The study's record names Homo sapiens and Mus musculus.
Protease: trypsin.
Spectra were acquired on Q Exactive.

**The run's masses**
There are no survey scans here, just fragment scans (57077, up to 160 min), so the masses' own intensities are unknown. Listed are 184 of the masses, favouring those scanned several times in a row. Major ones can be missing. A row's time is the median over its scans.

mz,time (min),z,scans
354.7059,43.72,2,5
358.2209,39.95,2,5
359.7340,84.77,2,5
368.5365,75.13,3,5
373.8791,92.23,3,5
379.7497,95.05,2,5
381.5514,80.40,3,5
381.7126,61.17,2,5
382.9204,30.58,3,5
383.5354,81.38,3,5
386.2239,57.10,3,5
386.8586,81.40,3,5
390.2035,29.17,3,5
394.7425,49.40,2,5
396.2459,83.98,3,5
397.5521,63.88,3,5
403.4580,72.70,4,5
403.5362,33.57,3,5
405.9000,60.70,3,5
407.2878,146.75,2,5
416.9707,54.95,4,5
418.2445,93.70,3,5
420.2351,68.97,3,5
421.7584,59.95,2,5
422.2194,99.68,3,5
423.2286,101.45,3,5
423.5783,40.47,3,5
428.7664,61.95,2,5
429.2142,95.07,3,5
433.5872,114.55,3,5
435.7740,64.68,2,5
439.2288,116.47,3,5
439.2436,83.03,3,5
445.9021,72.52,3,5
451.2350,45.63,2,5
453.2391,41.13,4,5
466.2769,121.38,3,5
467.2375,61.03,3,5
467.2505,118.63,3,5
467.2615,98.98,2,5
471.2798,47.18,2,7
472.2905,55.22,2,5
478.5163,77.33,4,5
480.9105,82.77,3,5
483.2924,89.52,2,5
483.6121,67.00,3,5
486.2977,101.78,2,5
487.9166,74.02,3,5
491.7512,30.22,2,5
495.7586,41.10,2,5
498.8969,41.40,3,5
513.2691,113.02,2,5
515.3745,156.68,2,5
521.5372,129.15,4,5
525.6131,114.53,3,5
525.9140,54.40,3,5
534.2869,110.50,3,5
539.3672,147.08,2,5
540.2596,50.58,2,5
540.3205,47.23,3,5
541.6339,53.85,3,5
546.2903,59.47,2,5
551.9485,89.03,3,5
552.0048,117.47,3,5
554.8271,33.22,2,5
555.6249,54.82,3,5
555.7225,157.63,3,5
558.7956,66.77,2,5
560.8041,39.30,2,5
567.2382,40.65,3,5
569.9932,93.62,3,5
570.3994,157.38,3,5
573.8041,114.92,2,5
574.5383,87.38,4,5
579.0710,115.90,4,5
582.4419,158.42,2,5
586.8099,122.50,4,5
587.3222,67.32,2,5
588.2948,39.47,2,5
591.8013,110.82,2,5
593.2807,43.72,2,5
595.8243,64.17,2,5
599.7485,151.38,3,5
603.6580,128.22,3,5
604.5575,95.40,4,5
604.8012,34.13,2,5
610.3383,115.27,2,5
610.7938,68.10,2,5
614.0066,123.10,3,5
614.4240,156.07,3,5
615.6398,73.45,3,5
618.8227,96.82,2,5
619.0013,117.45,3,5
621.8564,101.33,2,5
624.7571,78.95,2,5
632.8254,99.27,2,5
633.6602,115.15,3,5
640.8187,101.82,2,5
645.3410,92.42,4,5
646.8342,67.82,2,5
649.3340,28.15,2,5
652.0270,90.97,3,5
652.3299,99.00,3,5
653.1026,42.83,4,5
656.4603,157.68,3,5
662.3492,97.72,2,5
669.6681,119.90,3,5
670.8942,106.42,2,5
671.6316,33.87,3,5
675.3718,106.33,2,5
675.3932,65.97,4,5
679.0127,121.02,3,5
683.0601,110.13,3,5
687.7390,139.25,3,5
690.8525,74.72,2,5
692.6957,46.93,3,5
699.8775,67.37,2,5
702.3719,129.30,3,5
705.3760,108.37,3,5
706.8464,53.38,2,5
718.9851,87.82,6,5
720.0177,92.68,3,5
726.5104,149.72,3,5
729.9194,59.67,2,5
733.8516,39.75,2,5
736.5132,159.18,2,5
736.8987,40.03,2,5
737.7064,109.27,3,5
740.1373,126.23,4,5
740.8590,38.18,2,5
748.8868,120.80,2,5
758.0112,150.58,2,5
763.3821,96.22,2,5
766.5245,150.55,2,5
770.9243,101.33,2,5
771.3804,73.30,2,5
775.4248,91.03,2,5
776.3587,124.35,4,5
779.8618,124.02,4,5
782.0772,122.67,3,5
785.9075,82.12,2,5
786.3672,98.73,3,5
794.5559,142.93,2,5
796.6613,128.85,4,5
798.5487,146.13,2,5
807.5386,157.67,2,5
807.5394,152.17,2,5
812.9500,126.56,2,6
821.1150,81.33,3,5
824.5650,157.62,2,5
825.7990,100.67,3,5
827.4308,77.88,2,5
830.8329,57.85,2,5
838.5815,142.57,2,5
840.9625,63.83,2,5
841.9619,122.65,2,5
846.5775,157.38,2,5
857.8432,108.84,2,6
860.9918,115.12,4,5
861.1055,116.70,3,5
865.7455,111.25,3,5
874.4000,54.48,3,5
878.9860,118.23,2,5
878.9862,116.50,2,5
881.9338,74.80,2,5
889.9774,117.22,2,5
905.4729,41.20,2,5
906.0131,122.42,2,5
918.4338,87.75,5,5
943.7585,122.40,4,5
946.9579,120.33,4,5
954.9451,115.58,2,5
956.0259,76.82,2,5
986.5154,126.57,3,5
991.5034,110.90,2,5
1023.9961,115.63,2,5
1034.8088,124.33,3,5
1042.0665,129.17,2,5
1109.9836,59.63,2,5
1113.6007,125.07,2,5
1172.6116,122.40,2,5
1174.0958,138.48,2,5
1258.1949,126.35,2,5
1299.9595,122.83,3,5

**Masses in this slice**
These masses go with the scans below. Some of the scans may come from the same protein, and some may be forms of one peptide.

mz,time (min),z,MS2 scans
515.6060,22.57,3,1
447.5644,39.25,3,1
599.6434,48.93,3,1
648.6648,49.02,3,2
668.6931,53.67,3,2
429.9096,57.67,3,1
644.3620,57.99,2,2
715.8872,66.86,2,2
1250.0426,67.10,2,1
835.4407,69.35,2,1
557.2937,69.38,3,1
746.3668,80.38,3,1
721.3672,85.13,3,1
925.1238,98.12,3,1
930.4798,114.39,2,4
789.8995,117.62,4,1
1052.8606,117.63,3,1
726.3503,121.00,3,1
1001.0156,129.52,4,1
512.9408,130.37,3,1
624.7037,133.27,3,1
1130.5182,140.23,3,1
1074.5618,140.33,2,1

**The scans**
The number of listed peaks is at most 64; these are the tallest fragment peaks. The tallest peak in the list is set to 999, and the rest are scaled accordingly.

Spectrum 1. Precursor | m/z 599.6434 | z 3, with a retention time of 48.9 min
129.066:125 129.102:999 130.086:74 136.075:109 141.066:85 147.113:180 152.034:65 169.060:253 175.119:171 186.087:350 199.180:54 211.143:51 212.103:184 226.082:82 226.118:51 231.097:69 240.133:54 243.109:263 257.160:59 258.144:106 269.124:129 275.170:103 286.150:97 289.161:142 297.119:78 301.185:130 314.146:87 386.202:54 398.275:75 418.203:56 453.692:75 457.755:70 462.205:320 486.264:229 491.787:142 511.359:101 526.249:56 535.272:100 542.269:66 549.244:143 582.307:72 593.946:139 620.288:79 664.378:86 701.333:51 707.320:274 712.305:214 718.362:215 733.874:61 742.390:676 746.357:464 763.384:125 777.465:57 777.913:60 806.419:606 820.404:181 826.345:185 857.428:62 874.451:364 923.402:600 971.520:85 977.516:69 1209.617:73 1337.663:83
Annotated peaks: y_1 (147.113), y_2 (275.170), y_5 (620.288), y_6 (707.320), y_7 (820.404), y_13^2 (742.390), y_14^2 (777.913), y_15^2 (806.419), b_2 (186.087), b_3 (243.109), b_4 (314.146), b_10 (977.516), y_1-H2O (129.102), y_1-NH3 (130.086), y_2-H2O (257.160), y_2-NH3 (258.144), y_3-H2O (386.202), y_13-NH3^2 (733.874), b_2-NH3 (169.060), b_3-NH3 (226.082), b_4-NH3 (297.119), a_4 (286.150), internal-GAP (226.118), internal-APA (240.133), internal-PAREPI (664.378)
Proposed peptide: GQGAPAREPIISSEEQK
Match probability: 0.99
Source protein: Cilia- and flagella-associated protein 298 (CFAP298, P57076)
Looks chimeric with: RQQEGFKPNYMENR [z=3] - y_1 (175.119), y_2 (289.161), y_3 (418.203), b_4 (542.269), y_4 (549.244), y_5 (712.305), b_6 (746.357), y_6 (826.345), b_7 (874.451), y_7 (923.402)

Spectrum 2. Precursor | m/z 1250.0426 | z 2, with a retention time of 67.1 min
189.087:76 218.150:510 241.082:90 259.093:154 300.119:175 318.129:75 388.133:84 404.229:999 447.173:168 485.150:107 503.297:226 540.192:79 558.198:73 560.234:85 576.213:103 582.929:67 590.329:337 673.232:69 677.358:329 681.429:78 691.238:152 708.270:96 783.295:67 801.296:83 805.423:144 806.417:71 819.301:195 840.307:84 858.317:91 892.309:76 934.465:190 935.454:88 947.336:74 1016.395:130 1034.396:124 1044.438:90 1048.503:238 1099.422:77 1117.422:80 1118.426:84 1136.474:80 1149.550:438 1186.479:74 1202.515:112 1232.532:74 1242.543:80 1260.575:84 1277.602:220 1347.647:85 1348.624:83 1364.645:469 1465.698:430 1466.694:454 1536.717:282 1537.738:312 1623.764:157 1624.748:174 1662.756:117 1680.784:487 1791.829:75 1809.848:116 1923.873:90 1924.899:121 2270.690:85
Annotated peaks: y_2 (218.150), y_3 (404.229), y_4 (503.297), y_5 (590.329), y_6 (677.358), y_7 (805.423), y_8 (934.465), y_9 (1048.503), y_10 (1149.550), y_11 (1277.602), y_12 (1364.645), y_13 (1465.698), y_14 (1536.717), y_15 (1623.764), y_16 (1680.784), y_18 (1923.873), b_2 (189.087), b_3 (318.129), b_4 (447.173), b_5 (576.213), b_6 (691.238), b_7 (819.301), b_10 (1034.396), y_11-NH3 (1260.575), y_16-H2O (1662.756), y_17-NH3 (1791.829), b_3-H2O (300.119), b_5-H2O (558.198), b_6-H2O (673.232), b_7-H2O (801.296), b_8-H2O (858.317), b_10-H2O (1016.395), b_11-H2O (1117.422), b_11-NH3 (1118.426), internal-EE-H2O (241.082), internal-EE (259.093), internal-EEE (388.133), y_13 isotope (1466.694)
Proposed peptide: STEEEDQGSATSQTNEQSSVWAK
Match probability: 0.99
Source protein: Trinucleotide repeat-containing gene 6A protein (TNRC6A, Q8NDV7)

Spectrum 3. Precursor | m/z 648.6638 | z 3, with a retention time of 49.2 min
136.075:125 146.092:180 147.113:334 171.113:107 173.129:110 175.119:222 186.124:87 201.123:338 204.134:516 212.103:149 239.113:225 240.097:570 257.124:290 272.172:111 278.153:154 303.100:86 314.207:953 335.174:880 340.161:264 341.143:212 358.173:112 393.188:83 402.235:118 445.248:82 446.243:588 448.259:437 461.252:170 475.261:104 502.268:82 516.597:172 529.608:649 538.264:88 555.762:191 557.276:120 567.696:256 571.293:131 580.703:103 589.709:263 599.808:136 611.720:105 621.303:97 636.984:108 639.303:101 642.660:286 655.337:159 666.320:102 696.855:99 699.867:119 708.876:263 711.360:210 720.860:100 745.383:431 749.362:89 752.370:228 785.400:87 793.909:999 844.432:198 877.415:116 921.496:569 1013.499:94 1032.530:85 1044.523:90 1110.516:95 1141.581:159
Annotated peaks: y_1 (147.113), y_2 (278.153), y_4 (446.243), y_6 (711.360), y_8 (921.496), y_8^2 (461.252), y_12^2 (696.855), y_13^2 (745.383), y_14^2 (793.909), y_14^3 (529.608), y_15^2 (844.432), b_2 (257.124), b_3 (358.173), b_6 (639.303), y_5-NH3 (557.276), y_9-NH3 (1032.530), y_14-NH3^2 (785.400), b_2-H2O (239.113), b_2-NH3 (240.097), b_3-H2O (340.161), b_3-NH3 (341.143), b_6-H2O (621.303), b_7-H2O (749.362), b_8-H2O (877.415), prec-H2O^3 (642.660), internal-PPSQQ (538.264), internal-PPSQQQ (666.320)
Proposed peptide: QQTPPSQQQPLHQPAMK
Match probability: 0.99
Source protein: Trinucleotide repeat-containing gene 6A protein (TNRC6A, Q8NDV7)

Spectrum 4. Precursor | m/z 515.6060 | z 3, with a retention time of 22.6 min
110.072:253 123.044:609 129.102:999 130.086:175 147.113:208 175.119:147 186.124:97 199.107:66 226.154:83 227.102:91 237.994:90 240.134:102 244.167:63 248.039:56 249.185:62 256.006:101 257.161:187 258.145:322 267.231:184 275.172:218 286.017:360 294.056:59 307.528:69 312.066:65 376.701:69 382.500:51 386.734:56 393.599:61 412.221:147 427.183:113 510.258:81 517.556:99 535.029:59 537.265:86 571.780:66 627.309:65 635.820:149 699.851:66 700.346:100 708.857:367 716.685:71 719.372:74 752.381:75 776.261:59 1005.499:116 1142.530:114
Annotated peaks: y_1 (147.113), y_2 (275.172), y_4 (537.265), y_8 (1005.499), y_12^2 (708.857), b_2 (226.154), b_4 (412.221), b_7 (752.381), b_7^2 (376.701), b_11^2 (635.820), b_12^2 (699.851), y_1-H2O (129.102), y_1-NH3 (130.086), y_2-H2O (257.161), y_2-NH3 (258.145), y_12-NH3^2 (700.346), b_11-NH3^2 (627.309)
Proposed peptide: KPEGKPDQKFDQK
Match probability: 0.99
Source protein: Matrin-3 (MATR3, P43243)

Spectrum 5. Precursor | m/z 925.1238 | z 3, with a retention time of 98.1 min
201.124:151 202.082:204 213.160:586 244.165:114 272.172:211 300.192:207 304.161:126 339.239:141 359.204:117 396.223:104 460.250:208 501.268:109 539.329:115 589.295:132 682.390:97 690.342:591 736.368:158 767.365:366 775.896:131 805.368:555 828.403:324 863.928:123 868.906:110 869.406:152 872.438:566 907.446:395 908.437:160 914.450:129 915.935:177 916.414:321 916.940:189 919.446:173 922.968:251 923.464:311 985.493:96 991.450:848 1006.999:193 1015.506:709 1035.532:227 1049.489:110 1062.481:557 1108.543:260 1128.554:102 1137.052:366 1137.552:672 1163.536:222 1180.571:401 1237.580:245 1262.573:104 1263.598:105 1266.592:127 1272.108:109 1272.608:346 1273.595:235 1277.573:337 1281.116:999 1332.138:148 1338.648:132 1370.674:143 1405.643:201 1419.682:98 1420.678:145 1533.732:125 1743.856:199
Annotated peaks: y_2 (272.172), y_3 (359.204), y_4 (460.250), y_5 (589.295), y_6 (690.342), y_7 (805.368), y_8 (991.450), y_9 (1062.481), y_10 (1163.536), y_11 (1277.573), y_12 (1405.643), y_13 (1533.732), y_13^2 (767.365), y_15 (1743.856), y_15^2 (872.438), y_16^2 (922.968), y_18^2 (1015.506), y_19^2 (1108.543), y_20^2 (1137.052), y_21^2 (1180.571), y_22^2 (1237.580), y_23^2 (1281.116), b_2 (213.160), b_3 (300.192), b_5 (501.268), y_15-NH3^2 (863.928), y_16-NH3^2 (914.450), y_18-NH3^2 (1006.999), y_23-H2O^2 (1272.108), b_4-H2O (396.223), prec-NH3^3 (919.446), internal-LS (201.124), internal-SN (202.082), internal-PIK (339.239), internal-PIKQNT (682.390), y_16^2 isotope (923.464), y_20^2 isotope (1137.552)
Proposed peptide: VLSNSGWGQTPIKQNTAWDTETSPR
Match probability: 0.99
Source protein: Trinucleotide repeat-containing gene 6A protein (TNRC6A, Q8NDV7)

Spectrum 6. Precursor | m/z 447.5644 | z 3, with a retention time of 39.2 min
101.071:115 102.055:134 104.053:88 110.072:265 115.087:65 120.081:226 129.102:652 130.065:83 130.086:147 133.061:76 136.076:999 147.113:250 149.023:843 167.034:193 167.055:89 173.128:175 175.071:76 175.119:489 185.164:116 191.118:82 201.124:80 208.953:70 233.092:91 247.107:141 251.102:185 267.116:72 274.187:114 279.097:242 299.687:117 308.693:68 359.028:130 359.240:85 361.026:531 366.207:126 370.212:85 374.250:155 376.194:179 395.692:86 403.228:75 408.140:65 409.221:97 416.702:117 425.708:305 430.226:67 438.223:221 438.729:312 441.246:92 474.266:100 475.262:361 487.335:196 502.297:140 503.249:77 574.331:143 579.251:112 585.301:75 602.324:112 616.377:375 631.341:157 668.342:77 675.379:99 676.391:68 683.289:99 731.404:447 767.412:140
Annotated peaks: y_1 (175.119), y_2 (274.187), y_3 (403.228), y_4 (502.297), y_5 (631.341), y_7^2 (441.246), y_10^3 (409.221), b_5-H2O (579.251), a_2 (175.071), imm(E) (102.055), imm(H) (110.072)
Proposed peptide: DSEKHIEVEVR
Match probability: 0.90
Source protein: Nucleolar protein 11 (NOL11, Q9H8H0)

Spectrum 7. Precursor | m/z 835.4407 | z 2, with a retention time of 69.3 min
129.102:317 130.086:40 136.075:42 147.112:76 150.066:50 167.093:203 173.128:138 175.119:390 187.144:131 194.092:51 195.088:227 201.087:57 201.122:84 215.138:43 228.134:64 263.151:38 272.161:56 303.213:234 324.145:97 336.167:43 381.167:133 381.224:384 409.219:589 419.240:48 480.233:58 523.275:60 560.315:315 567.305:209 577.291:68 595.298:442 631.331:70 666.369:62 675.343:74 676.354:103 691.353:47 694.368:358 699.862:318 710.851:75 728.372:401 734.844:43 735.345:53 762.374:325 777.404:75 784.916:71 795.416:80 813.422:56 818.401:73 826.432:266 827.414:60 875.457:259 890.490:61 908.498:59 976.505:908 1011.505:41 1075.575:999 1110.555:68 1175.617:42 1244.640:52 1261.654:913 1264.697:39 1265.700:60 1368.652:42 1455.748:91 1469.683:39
Annotated peaks: y_1 (175.119), y_2 (303.213), y_4 (560.315), y_5 (675.343), y_6 (762.374), y_7 (875.457), y_8 (976.505), y_9 (1075.575), y_10 (1261.654), y_10^2 (631.331), y_11^2 (699.862), y_12^2 (728.372), y_13^2 (784.916), b_2 (215.138), b_3 (272.161), b_4 (409.219), b_5 (595.298), b_6 (694.368), b_7 (795.416), b_8 (908.498), b_10 (1110.555), y_11-NH3^2 (691.353), b_5-H2O (577.291), b_6-H2O (676.354), b_7-H2O (777.404), b_8-H2O (890.490), a_2 (187.144), a_4 (381.224), a_5 (567.305), a_6 (666.369), prec-H2O^2 (826.432), internal-GH-CO (167.093), internal-VT-CO (173.128), internal-GH (195.088), internal-VT (201.122), internal-HW (324.145), internal-GHW (381.167), internal-GHWV (480.233)
Proposed peptide: TLGHWVTISDQEKR
Match probability: 0.99
Source protein: Synaptojanin-2 (SYNJ2, O15056)

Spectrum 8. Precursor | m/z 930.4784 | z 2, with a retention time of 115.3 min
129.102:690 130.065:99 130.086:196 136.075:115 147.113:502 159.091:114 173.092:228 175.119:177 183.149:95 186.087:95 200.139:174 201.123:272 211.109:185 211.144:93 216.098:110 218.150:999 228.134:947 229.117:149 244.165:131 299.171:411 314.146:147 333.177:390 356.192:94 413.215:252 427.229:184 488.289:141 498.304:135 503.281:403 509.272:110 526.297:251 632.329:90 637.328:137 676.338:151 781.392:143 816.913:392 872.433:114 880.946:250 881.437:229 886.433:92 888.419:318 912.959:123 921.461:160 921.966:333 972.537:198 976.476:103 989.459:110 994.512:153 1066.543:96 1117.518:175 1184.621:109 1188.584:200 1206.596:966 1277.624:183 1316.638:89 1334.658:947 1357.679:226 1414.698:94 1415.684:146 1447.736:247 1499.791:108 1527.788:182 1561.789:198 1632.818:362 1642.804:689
Annotated peaks: y_1 (147.113), y_5 (503.281), y_6 (632.329), b_11 (1357.679), b_12 (1414.698), y_1-H2O (129.102), y_1-NH3 (130.086), prec-H2O^2 (921.461), prec-NH3^2 (921.966)
Proposed peptide: KELQDLEQMLEGALDK
Match probability: 0.85
Could also be: KELQDLEQMLEGLADK (confidence 0.05)
These differ by one swap of neighbours.
Source protein: Gasdermin-A2 (Gsdma2, Q32M21, Mus musculus)

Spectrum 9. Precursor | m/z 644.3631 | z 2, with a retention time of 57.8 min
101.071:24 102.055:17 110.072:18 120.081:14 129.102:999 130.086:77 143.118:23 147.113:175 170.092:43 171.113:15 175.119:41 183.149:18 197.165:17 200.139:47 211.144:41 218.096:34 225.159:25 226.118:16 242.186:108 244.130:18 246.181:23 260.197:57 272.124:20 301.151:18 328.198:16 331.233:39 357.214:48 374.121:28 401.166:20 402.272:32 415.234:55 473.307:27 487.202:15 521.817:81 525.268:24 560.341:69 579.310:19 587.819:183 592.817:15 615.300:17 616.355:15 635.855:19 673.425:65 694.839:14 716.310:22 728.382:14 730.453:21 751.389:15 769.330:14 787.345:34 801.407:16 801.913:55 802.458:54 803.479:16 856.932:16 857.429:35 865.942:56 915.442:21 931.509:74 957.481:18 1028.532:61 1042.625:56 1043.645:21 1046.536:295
Annotated peaks: y_1 (147.113), y_2 (260.197), y_3 (331.233), y_4 (402.272), y_5 (473.307), y_6 (560.341), y_7 (673.425), y_8 (802.458), y_9 (931.509), y_10 (1046.536), y_11^2 (587.819), b_2 (242.186), b_3 (357.214), b_5 (615.300), b_6 (728.382), b_9 (957.481), b_10 (1028.532), y_1-H2O (129.102), y_1-NH3 (130.086), y_11-NH3^2 (579.310), b_2-NH3 (225.159), prec-NH3^2 (635.855), internal-KD (244.130), internal-SAAA (301.151), internal-DEE (374.121), internal-DEEI (487.202), imm(E) (102.055)
Proposed peptide: LKDEEISAAAIK
Match probability: 0.99
Source protein: Rho-associated protein kinase 2 (ROCK2, O75116)

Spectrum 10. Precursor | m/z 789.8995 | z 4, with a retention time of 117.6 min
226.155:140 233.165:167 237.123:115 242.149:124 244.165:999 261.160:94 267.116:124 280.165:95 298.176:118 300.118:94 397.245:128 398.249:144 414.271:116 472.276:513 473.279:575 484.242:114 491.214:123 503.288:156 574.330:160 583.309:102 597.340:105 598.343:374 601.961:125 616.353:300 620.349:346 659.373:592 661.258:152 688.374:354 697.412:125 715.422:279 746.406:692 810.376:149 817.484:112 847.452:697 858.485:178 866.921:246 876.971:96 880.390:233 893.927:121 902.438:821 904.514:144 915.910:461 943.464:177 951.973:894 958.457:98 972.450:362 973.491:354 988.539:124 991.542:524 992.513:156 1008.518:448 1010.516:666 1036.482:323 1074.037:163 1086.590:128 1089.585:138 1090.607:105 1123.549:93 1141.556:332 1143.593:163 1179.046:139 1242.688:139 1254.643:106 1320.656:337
Annotated peaks: y_2 (244.165), y_4 (414.271), y_7 (659.373), y_8 (746.406), y_9 (847.452), y_10 (1010.516), y_11 (1141.556), y_12 (1254.643), b_6 (661.258), b_15^2 (810.376), b_16^2 (866.921), b_17^2 (902.438), b_17^3 (601.961), b_18^2 (951.973), b_19^2 (1008.518), b_20^2 (1074.037), y_2-H2O (226.155), y_4-NH3 (397.245), y_10-H2O (992.513), y_11-H2O (1123.549), b_17-NH3^2 (893.927), b_18-NH3^2 (943.464), internal-LPS-H2O (280.165), internal-LPS (298.176), internal-PSD (300.118), internal-PSDIA (484.242), internal-PSDIAV (583.309)
Proposed peptide: ASMENQPHSKPLPSDIAVIMYTSGSTGLPK
Match probability: 0.90
Source protein: Fatty acid CoA ligase Acsl3 (ACSL3, O95573)

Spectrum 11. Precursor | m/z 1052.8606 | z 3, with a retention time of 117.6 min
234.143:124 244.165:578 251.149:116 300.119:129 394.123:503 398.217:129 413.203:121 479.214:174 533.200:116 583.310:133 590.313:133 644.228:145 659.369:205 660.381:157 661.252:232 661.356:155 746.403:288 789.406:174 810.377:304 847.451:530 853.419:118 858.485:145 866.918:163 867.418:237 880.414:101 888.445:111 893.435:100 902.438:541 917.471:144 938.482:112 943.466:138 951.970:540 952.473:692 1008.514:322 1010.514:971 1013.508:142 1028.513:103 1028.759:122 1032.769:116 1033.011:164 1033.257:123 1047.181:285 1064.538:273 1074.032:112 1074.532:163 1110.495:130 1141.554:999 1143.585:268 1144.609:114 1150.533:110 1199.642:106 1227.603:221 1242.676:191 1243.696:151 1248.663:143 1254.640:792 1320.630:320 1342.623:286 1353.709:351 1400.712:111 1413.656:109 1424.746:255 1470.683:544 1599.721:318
The same neutral mass as scan 10, at another charge and at about the same time. Recurring here: that scan's b_20^2, y_2, y_7, y_8, y_9, y_10, y_11 and y_12.
Annotated peaks: y_2 (244.165), y_7 (659.369), y_8 (746.403), y_9 (847.451), y_10 (1010.514), y_11 (1141.554), y_12 (1254.640), y_13 (1353.709), y_14 (1424.746), y_24^2 (1248.663), b_5 (533.200), b_10 (1110.495), b_12 (1320.630), b_15^2 (810.377), b_16^2 (866.918), b_17^2 (902.438), b_18^2 (951.970), b_19^2 (1008.514), b_20^2 (1074.032), b_6-NH3 (644.228), b_17-H2O^2 (893.435), b_18-NH3^2 (943.466), prec-NH3^3 (1047.181), internal-PSD (300.119), internal-LPSD (413.203), internal-PSDIAV (583.310), internal-PHSKPL (660.381), b_16^2 isotope (867.418), b_18^2 isotope (952.473), b_20^2 isotope (1074.532)
Proposed peptide: ASMENQPHSKPLPSDIAVIMYTSGSTGLPK
Match probability: 0.90
Source protein: Fatty acid CoA ligase Acsl3 (ACSL3, O95573)

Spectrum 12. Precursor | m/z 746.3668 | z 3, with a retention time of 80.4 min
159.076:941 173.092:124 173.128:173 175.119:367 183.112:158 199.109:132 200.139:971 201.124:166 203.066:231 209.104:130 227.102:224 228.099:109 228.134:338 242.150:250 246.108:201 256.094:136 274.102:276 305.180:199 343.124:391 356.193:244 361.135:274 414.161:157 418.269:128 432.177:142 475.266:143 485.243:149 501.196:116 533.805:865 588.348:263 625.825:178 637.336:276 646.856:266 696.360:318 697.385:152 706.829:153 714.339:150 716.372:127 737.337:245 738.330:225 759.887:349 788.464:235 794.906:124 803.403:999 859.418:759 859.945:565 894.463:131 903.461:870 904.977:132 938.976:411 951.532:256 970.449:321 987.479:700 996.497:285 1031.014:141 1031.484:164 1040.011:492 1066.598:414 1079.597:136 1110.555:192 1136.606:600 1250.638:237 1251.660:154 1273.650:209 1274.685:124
Annotated peaks: y_1 (175.119), y_4 (475.266), y_5 (588.348), y_7 (788.464), y_8 (951.532), y_10 (1136.606), y_11^2 (637.336), y_13^2 (716.372), y_14^2 (759.887), y_15^2 (803.403), y_16^2 (859.945), y_17^2 (903.461), y_18^2 (938.976), y_19^2 (996.497), y_20^2 (1040.011), b_2 (159.076), b_3 (246.108), b_4 (361.135), b_5 (432.177), y_17-H2O^2 (894.463), y_20-H2O^2 (1031.014), b_3-H2O (228.099), b_4-H2O (343.124), b_5-H2O (414.161), b_6-H2O (501.196), internal-TA (173.092), internal-SI-CO (173.128), internal-SI-H2O (183.112), internal-SI (201.124), internal-SD (203.066), internal-LQ (242.150), internal-ASD-H2O (256.094), internal-ASD (274.102)
Proposed peptide: SASDASISSGTHGQYSILQTAR
Match probability: 0.99
Source protein: Synaptojanin-2 (SYNJ2, O15056)

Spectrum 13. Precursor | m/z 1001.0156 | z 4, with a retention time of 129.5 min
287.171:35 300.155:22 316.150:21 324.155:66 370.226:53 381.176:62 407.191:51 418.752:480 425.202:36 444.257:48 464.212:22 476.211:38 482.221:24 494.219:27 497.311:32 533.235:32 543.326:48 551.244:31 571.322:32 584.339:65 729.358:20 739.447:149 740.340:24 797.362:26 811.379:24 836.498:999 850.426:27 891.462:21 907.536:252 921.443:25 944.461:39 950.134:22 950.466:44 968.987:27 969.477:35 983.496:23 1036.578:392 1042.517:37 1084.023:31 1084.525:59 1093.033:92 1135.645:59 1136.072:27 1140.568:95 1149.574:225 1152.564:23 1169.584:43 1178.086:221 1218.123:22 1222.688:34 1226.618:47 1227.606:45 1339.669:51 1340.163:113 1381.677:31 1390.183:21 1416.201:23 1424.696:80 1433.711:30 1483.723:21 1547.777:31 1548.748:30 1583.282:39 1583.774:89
Annotated peaks: y_4 (444.257), y_5 (543.326), y_7 (739.447), y_7^2 (370.226), y_8 (836.498), y_8^2 (418.752), y_9 (907.536), y_10 (1036.578), y_11 (1135.645), y_12 (1222.688), b_3 (287.171), b_5 (497.311), b_6 (584.339), b_17^2 (968.987), b_18^2 (1042.517), b_19^2 (1093.033), b_20^2 (1149.574), b_21^2 (1178.086), b_22^2 (1226.618), b_23^3 (850.426), b_24^2 (1339.669), b_25^2 (1390.183), b_26^2 (1433.711), b_28^2 (1547.777), b_29^2 (1583.282), b_19-H2O^2 (1084.023), b_19-NH3^2 (1084.525), b_20-H2O^2 (1140.568), b_21-NH3^2 (1169.584), b_25-NH3^2 (1381.677), b_26-H2O^2 (1424.696), internal-VEA (300.155), internal-SVE (316.150), internal-PPE (324.155), internal-GPPE (381.176), internal-PPET (425.202), internal-QFEQ (533.235), b_24^2 isotope (1340.163), b_29^2 isotope (1583.774)
Proposed peptide: TGKPLSPEEQFEQQTVHFTIGPPETSVEAPPVVTAPR
Match probability: 0.99
Source protein: Synaptojanin-2 (SYNJ2, O15056)

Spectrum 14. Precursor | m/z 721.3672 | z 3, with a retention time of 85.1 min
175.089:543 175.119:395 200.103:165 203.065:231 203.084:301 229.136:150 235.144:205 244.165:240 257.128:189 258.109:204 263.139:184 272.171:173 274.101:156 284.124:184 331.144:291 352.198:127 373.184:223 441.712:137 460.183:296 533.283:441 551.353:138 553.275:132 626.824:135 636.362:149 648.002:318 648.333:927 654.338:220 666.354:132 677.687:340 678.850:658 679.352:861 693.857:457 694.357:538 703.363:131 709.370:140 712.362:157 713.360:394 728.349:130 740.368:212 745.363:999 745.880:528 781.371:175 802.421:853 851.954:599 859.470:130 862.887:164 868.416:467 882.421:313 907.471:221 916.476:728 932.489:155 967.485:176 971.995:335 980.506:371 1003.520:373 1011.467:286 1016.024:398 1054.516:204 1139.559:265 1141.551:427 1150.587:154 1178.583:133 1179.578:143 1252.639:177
Annotated peaks: y_1 (175.119), y_4 (533.283), y_6 (745.363), y_6^2 (373.184), y_7 (882.421), y_7^2 (441.712), y_8 (1011.467), y_9 (1139.559), y_10 (1252.639), y_10^2 (626.824), y_12^2 (745.880), y_13^2 (802.421), y_14^2 (851.954), y_15^2 (916.476), y_16^2 (980.506), y_17^2 (1016.024), y_17^3 (677.687), b_2 (203.084), b_3 (331.144), b_4 (460.183), b_12^2 (709.370), y_15-H2O^2 (907.471), y_16-NH3^2 (971.995), a_2 (175.089), internal-AQ (200.103), internal-QE (258.109), internal-PDA (284.124), internal-LTH (352.198)
Proposed peptide: MAQEVLTHLKEHPDAWTR
Match probability: 0.99
Source protein: Exportin-1 (XPO1, O14980)

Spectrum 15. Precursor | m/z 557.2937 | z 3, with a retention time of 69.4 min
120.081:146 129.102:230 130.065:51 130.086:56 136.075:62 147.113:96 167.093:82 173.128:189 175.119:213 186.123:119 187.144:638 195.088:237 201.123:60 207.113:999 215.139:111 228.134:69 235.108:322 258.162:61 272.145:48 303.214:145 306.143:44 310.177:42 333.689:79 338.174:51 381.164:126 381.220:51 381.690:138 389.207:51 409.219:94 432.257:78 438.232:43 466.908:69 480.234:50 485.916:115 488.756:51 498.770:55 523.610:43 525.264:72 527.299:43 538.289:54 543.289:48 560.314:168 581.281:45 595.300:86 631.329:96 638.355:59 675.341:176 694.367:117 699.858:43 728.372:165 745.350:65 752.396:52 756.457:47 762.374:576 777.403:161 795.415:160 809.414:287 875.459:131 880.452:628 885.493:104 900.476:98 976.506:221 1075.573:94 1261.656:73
The same neutral mass as scan 7, in a different charge state and at about the same time. Shared peaks include that scan's y_6, y_7, y_8, y_9, y_10, y_10^2, y_11^2 and y_12^2.
Annotated peaks: y_1 (175.119), y_2 (303.214), y_3 (432.257), y_4 (560.314), y_5 (675.341), y_5^2 (338.174), y_6 (762.374), y_6^2 (381.690), y_7 (875.459), y_7^2 (438.232), y_8 (976.506), y_8^2 (488.756), y_9 (1075.573), y_9^2 (538.289), y_10 (1261.656), y_10^2 (631.329), y_11^2 (699.858), y_11^3 (466.908), y_12^2 (728.372), y_12^3 (485.916), y_13^3 (523.610), b_2 (215.139), b_4 (409.219), b_5 (595.300), b_6 (694.367), b_7 (795.415), y_4-NH3 (543.289), y_4-NH3^2 (272.145), y_6-NH3 (745.350), b_7-H2O (777.403), b_7-H2O^2 (389.207), a_2 (187.144), internal-GH-CO (167.093), internal-VT-CO (173.128), internal-GH (195.088), internal-VT (201.123), internal-GHW (381.164), internal-GHWV (480.234)
Proposed peptide: TLGHWVTISDQEKR
Match probability: 0.99
Source protein: Synaptojanin-2 (SYNJ2, O15056)

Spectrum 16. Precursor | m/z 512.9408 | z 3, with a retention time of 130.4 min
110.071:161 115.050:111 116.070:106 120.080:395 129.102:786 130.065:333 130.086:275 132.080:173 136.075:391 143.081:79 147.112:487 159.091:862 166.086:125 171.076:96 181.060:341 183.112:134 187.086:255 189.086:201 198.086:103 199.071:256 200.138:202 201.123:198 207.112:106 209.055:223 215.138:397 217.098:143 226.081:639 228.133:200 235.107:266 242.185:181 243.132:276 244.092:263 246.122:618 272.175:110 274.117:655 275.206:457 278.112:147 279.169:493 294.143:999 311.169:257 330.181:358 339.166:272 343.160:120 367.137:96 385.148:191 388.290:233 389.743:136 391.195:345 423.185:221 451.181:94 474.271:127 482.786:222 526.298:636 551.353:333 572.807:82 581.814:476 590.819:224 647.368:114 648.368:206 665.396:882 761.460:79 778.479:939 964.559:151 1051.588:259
Annotated peaks: y_1 (147.112), y_2 (275.206), y_3 (388.290), y_4 (551.353), y_5 (665.396), y_6 (778.479), y_6^2 (389.743), y_7 (964.559), y_7^2 (482.786), y_8 (1051.588), y_8^2 (526.298), y_9^2 (590.819), b_2 (244.092), y_1-H2O (129.102), y_1-NH3 (130.086), y_5-NH3 (648.368), y_6-NH3 (761.460), y_7-NH3^2 (474.271), y_9-H2O^2 (581.814), b_2-H2O (226.081), b_3-H2O (339.166), internal-NL-CO (200.138), internal-LE-CO (215.138), internal-NL (228.133), internal-LK (242.185), internal-LE (243.132), internal-SW-CO (246.122), internal-SW (274.117), internal-NY (278.112), internal-LNY (391.195), imm(Y) (136.075), imm(W) (159.091)
Proposed peptide: ENLESWLNYLKK
Match probability: 0.99
Source protein: Guanine nucleotide-binding protein-like 3 (GNL3, Q9BVP2)

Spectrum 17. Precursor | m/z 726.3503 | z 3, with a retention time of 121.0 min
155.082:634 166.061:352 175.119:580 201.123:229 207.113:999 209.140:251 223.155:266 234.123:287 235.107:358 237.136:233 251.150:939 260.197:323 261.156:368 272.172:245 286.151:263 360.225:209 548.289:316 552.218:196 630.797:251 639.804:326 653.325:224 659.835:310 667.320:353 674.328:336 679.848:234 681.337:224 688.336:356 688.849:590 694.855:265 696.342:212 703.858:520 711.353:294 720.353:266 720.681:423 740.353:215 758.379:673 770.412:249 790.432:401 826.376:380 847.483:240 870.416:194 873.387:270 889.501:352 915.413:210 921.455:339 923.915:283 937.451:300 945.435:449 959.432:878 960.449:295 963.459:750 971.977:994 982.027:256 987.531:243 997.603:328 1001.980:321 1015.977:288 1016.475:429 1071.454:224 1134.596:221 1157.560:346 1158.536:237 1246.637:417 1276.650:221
Annotated peaks: y_1 (175.119), y_2 (272.172), y_7 (758.379), y_9 (987.531), y_10 (1134.596), y_15^2 (870.416), y_16^2 (963.459), b_2 (251.150), a_2 (223.155)
Proposed peptide: LHWEDFDVFTKGENVSPR selected as M+1
Match probability: 0.85
Source protein: Synaptojanin-2 (SYNJ2, O15056)

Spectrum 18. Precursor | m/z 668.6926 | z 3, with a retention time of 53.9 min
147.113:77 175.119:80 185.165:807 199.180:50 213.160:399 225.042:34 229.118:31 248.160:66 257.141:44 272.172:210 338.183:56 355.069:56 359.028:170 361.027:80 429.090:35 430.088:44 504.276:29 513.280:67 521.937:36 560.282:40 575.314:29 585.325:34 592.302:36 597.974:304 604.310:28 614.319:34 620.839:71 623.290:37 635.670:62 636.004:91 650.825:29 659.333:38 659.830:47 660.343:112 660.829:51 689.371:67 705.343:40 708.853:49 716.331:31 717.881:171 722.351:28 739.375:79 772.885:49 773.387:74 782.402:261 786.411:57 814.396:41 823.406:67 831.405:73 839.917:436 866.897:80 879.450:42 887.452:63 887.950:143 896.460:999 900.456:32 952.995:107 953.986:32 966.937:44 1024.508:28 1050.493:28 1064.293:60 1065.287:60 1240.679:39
Annotated peaks: y_1 (147.113), y_2 (248.160), y_4 (504.276), y_5 (575.314), y_7 (786.411), y_8 (900.456), y_10^2 (585.325), y_11 (1240.679), y_11^2 (620.839), y_13^2 (717.881), y_14^2 (782.402), y_15^2 (839.917), y_15^3 (560.282), y_16^2 (896.460), y_16^3 (597.974), y_17^2 (952.995), y_17^3 (635.670), b_2 (213.160), y_15-NH3^2 (831.405), y_16-H2O^2 (887.452), y_16-NH3^2 (887.950), a_2 (185.165), internal-LD (229.118), y_17^3 isotope (636.004)
Proposed peptide: VILDEGHAIRNPNAQQTK
Match probability: 0.99
Source protein: Helicase-like transcription factor (HLTF, Q14527)

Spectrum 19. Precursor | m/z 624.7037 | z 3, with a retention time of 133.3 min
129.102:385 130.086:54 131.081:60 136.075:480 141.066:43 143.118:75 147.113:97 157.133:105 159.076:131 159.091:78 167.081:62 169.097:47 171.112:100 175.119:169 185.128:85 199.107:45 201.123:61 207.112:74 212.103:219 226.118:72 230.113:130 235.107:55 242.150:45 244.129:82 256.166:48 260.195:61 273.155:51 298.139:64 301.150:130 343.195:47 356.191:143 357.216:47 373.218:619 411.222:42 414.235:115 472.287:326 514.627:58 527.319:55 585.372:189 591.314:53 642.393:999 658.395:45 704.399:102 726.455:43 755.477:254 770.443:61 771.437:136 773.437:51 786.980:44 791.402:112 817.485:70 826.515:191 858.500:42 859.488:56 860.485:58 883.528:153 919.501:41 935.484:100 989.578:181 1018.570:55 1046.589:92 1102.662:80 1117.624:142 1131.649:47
Annotated peaks: y_1 (175.119), y_3 (373.218), y_4 (472.287), y_5 (585.372), y_6 (642.393), y_7 (755.477), y_8 (826.515), y_9 (989.578), y_10 (1102.662), b_2 (159.076), b_3 (230.113), b_4 (301.150), b_5 (414.235), b_6 (527.319), b_8 (770.443), b_9 (883.528), b_10 (1046.589), b_11 (1117.624), y_3-NH3 (356.191), b_2-H2O (141.066), b_3-H2O (212.103), a_2 (131.081), a_4 (273.155), internal-LG-CO (143.118), internal-AL-CO (157.133), internal-LG (171.112), internal-AL (185.128), internal-PT (199.107), internal-YA-CO (207.112), internal-YA (235.107), internal-ALG (242.150), internal-DK (244.129), internal-AAL (256.166), internal-SAAL (343.195), internal-LDK (357.216), imm(Y) (136.075)
Proposed peptide: ASAALLDKLYALGLVPTR
Match probability: 0.99
Source protein: U3 small nucleolar ribonucleoprotein protein IMP3 (IMP3, Q9NV31)

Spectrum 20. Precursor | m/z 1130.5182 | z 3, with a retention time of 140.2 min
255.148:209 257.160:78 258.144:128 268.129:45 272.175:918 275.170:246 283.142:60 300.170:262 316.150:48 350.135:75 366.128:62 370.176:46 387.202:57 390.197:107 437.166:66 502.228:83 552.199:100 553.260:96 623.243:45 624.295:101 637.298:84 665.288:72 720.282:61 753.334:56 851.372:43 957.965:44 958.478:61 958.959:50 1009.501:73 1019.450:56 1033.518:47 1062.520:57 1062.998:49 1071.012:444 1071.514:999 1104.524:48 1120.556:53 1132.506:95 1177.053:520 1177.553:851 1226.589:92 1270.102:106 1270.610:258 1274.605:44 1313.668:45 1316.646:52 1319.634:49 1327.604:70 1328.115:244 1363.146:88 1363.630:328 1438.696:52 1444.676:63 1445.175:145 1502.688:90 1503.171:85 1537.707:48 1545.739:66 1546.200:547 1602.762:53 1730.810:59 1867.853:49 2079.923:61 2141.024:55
Annotated peaks: y_2 (275.170), y_3 (390.197), y_4 (553.260), y_5 (624.295), y_6 (753.334), y_9 (1132.506), y_14 (1730.810), y_18 (2141.024), y_18^2 (1071.012), y_20^2 (1177.053), y_21^2 (1226.589), y_22^2 (1270.102), y_23^2 (1327.604), y_24^2 (1363.146), y_25^2 (1444.676), b_2 (300.170), b_3 (387.202), b_4 (502.228), b_5 (665.288), b_17^2 (957.965), y_2-H2O (257.160), y_2-NH3 (258.144), y_4-H2O^2 (268.129), b_9-H2O (1019.450), b_19-H2O^2 (1062.998), a_2 (272.175), a_5 (637.298), internal-ISD (316.150), internal-DYA (350.135), internal-SDY (366.128), internal-SDYA (437.166), y_18^2 isotope (1071.514), y_20^2 isotope (1177.553), y_22^2 isotope (1270.610), y_25^2 isotope (1445.175)
Proposed peptide: WISDYADSVPDPEALRVEVDTFMEAYDQK
Match probability: 0.99
Source protein: Ribosomal RNA-processing protein 7 homolog A (RRP7A, Q9Y3A4)

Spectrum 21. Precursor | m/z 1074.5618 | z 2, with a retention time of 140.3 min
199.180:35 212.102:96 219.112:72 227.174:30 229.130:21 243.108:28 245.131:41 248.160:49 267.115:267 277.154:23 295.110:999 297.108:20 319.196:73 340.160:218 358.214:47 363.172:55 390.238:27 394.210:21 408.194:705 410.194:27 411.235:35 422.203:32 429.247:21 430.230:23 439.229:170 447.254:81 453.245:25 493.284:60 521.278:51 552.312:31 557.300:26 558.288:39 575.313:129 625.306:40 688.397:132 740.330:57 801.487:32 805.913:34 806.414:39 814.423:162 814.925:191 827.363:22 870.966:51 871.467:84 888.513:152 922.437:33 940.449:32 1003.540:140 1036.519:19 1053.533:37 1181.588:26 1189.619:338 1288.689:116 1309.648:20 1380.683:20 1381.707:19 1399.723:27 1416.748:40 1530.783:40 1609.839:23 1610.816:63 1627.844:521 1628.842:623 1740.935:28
Annotated peaks: y_2 (248.160), y_3 (319.196), y_4 (447.254), y_5 (575.313), y_6 (688.397), y_7 (801.487), y_8 (888.513), y_9 (1003.540), y_10 (1189.619), y_11 (1288.689), y_12 (1416.748), y_13 (1530.783), y_14 (1627.844), y_14^2 (814.423), y_15 (1740.935), y_15^2 (870.966), b_2 (295.110), b_3 (408.194), b_4 (521.278), y_4-H2O (429.247), y_4-NH3 (430.230), y_5-H2O (557.300), y_5-NH3 (558.288), y_12-NH3 (1399.723), y_14-H2O (1609.839), y_14-NH3 (1610.816), y_14-NH3^2 (805.913), a_2 (267.115), a_4 (493.284), internal-LL-CO (199.180), internal-PN (212.102), internal-LL (227.174), internal-NQ (243.108), internal-ML (245.131), internal-PNQ (340.160), internal-MLL (358.214), internal-PNQV (439.229), internal-LPNQ (453.245), internal-PNQVW (625.306), internal-PNQVWD (740.330), y_14-NH3^2 isotope (806.414), y_14^2 isotope (814.925), y_15^2 isotope (871.467), y_14 isotope (1628.842)
Proposed peptide: YMLLPNQVWDSIIQQATK
Match probability: 0.99
Source protein: Exportin-1 (XPO1, O14980)

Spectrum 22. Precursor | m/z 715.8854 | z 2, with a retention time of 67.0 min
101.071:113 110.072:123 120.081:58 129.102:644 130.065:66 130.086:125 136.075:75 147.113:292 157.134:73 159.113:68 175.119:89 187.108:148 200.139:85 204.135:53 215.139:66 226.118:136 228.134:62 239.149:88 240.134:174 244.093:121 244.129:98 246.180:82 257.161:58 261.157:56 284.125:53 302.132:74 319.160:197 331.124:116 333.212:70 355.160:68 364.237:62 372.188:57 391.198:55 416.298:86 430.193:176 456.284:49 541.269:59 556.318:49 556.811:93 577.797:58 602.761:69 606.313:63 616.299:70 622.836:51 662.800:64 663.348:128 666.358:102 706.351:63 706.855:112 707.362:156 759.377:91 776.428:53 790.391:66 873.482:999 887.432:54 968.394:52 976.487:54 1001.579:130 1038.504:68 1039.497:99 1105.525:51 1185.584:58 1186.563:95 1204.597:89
Annotated peaks: y_1 (147.113), y_2 (246.180), y_3 (333.212), y_6 (663.348), y_7 (776.428), y_8 (873.482), y_9 (1001.579), y_11^2 (622.836), y_12^2 (666.358), b_2 (187.108), b_3 (302.132), b_4 (430.193), b_11 (1185.584), y_1-H2O (129.102), y_1-NH3 (130.086), y_10-H2O^2 (556.318), y_10-NH3^2 (556.811), b_3-H2O (284.125), b_5-NH3 (541.269), a_2 (159.113), prec-NH3^2 (707.362), internal-DQ (244.093), internal-QK (257.161), internal-SDQ (331.124), internal-DQK (372.188), imm(Q) (101.071)
Proposed peptide: VSDQKPLGSWSVK
Match probability: 0.99
Source protein: Nucleolar protein 11 (NOL11, Q9H8H0)

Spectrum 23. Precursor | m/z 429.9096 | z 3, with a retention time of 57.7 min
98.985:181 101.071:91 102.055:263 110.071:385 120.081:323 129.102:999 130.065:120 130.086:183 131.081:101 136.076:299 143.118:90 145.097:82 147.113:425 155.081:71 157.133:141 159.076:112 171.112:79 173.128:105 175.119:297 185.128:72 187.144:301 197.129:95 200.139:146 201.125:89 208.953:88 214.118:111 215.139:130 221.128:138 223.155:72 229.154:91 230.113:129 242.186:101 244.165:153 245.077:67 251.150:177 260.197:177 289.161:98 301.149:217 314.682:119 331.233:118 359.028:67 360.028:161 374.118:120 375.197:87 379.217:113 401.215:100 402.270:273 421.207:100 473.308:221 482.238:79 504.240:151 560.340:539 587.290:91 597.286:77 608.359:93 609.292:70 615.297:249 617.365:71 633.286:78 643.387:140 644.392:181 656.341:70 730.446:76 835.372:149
Same neutral mass as scan 9, in a different charge state and at about the same time. Recurring here: that scan's b_2, b_5, y_1, y_2, y_3, y_4, y_5 and y_6.
Annotated peaks: y_1 (147.113), y_2 (260.197), y_3 (331.233), y_4 (402.270), y_5 (473.308), y_6 (560.340), b_2 (242.186), b_5 (615.297), y_1-H2O (129.102), y_1-NH3 (130.086), b_5-H2O (597.286), internal-AAA (214.118), internal-SAA (230.113), internal-SAAA (301.149), internal-DEE (374.118), imm(E) (102.055)
Proposed peptide: LKDEEISAAAIK
Match probability: 0.99
Source protein: Rho-associated protein kinase 2 (ROCK2, O75116)

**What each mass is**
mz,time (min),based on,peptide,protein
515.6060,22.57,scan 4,KPEGKPDQKFDQK,MATR3
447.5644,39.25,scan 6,DSEKHIEVEVR,NOL11
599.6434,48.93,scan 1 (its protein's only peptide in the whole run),GQGAPAREPIISSEEQK,CFAP298 (rests on one peptide)
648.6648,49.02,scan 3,QQTPPSQQQPLHQPAMK,TNRC6A
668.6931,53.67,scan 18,VILDEGHAIRNPNAQQTK,HLTF
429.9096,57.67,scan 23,LKDEEISAAAIK,ROCK2
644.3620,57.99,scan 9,LKDEEISAAAIK,ROCK2
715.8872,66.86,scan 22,VSDQKPLGSWSVK,NOL11
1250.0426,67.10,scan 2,STEEEDQGSATSQTNEQSSVWAK,TNRC6A
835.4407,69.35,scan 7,TLGHWVTISDQEKR,SYNJ2
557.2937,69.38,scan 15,TLGHWVTISDQEKR,SYNJ2
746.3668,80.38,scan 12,SASDASISSGTHGQYSILQTAR,SYNJ2
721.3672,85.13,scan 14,MAQEVLTHLKEHPDAWTR,XPO1
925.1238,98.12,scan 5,VLSNSGWGQTPIKQNTAWDTETSPR,TNRC6A
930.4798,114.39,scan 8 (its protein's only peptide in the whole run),KELQDLEQMLEGALDK,Gsdma2 (rests on one peptide)
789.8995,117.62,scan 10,ASMENQPHSKPLPSDIAVIMYTSGSTGLPK,ACSL3
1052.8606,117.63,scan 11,ASMENQPHSKPLPSDIAVIMYTSGSTGLPK,ACSL3
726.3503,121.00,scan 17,LHWEDFDVFTKGENVSPR selected as M+1,SYNJ2
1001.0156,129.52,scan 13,TGKPLSPEEQFEQQTVHFTIGPPETSVEAPPVVTAPR,SYNJ2
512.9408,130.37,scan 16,ENLESWLNYLKK,GNL3
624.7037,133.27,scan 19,ASAALLDKLYALGLVPTR,IMP3
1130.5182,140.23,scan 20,WISDYADSVPDPEALRVEVDTFMEAYDQK,RRP7A
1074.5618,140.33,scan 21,YMLLPNQVWDSIIQQATK,XPO1

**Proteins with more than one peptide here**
- Scans 2, 3 and 5: 3 peptides of Trinucleotide repeat-containing gene 6A protein (TNRC6A, Q8NDV7). These scans cover residues 643-665, 717-741 and 1468-1484 of its 1962 residues.
- Scans 6 and 22: 2 peptides of Nucleolar protein 11 (NOL11, Q9H8H0). These scans cover residues 48-60 and 408-418 of its 719 residues.
- Scans 7, 12, 13, 15 and 17: 4 peptides of Synaptojanin-2 (SYNJ2, O15056). These scans cover residues 359-376, 1122-1143, 1246-1282 and 1471-1484 of its 1496 residues.
- Scans 14 and 21: 2 peptides of Exportin-1 (XPO1, O14980). These scans cover residues 45-62 and 657-674 of its 1071 residues.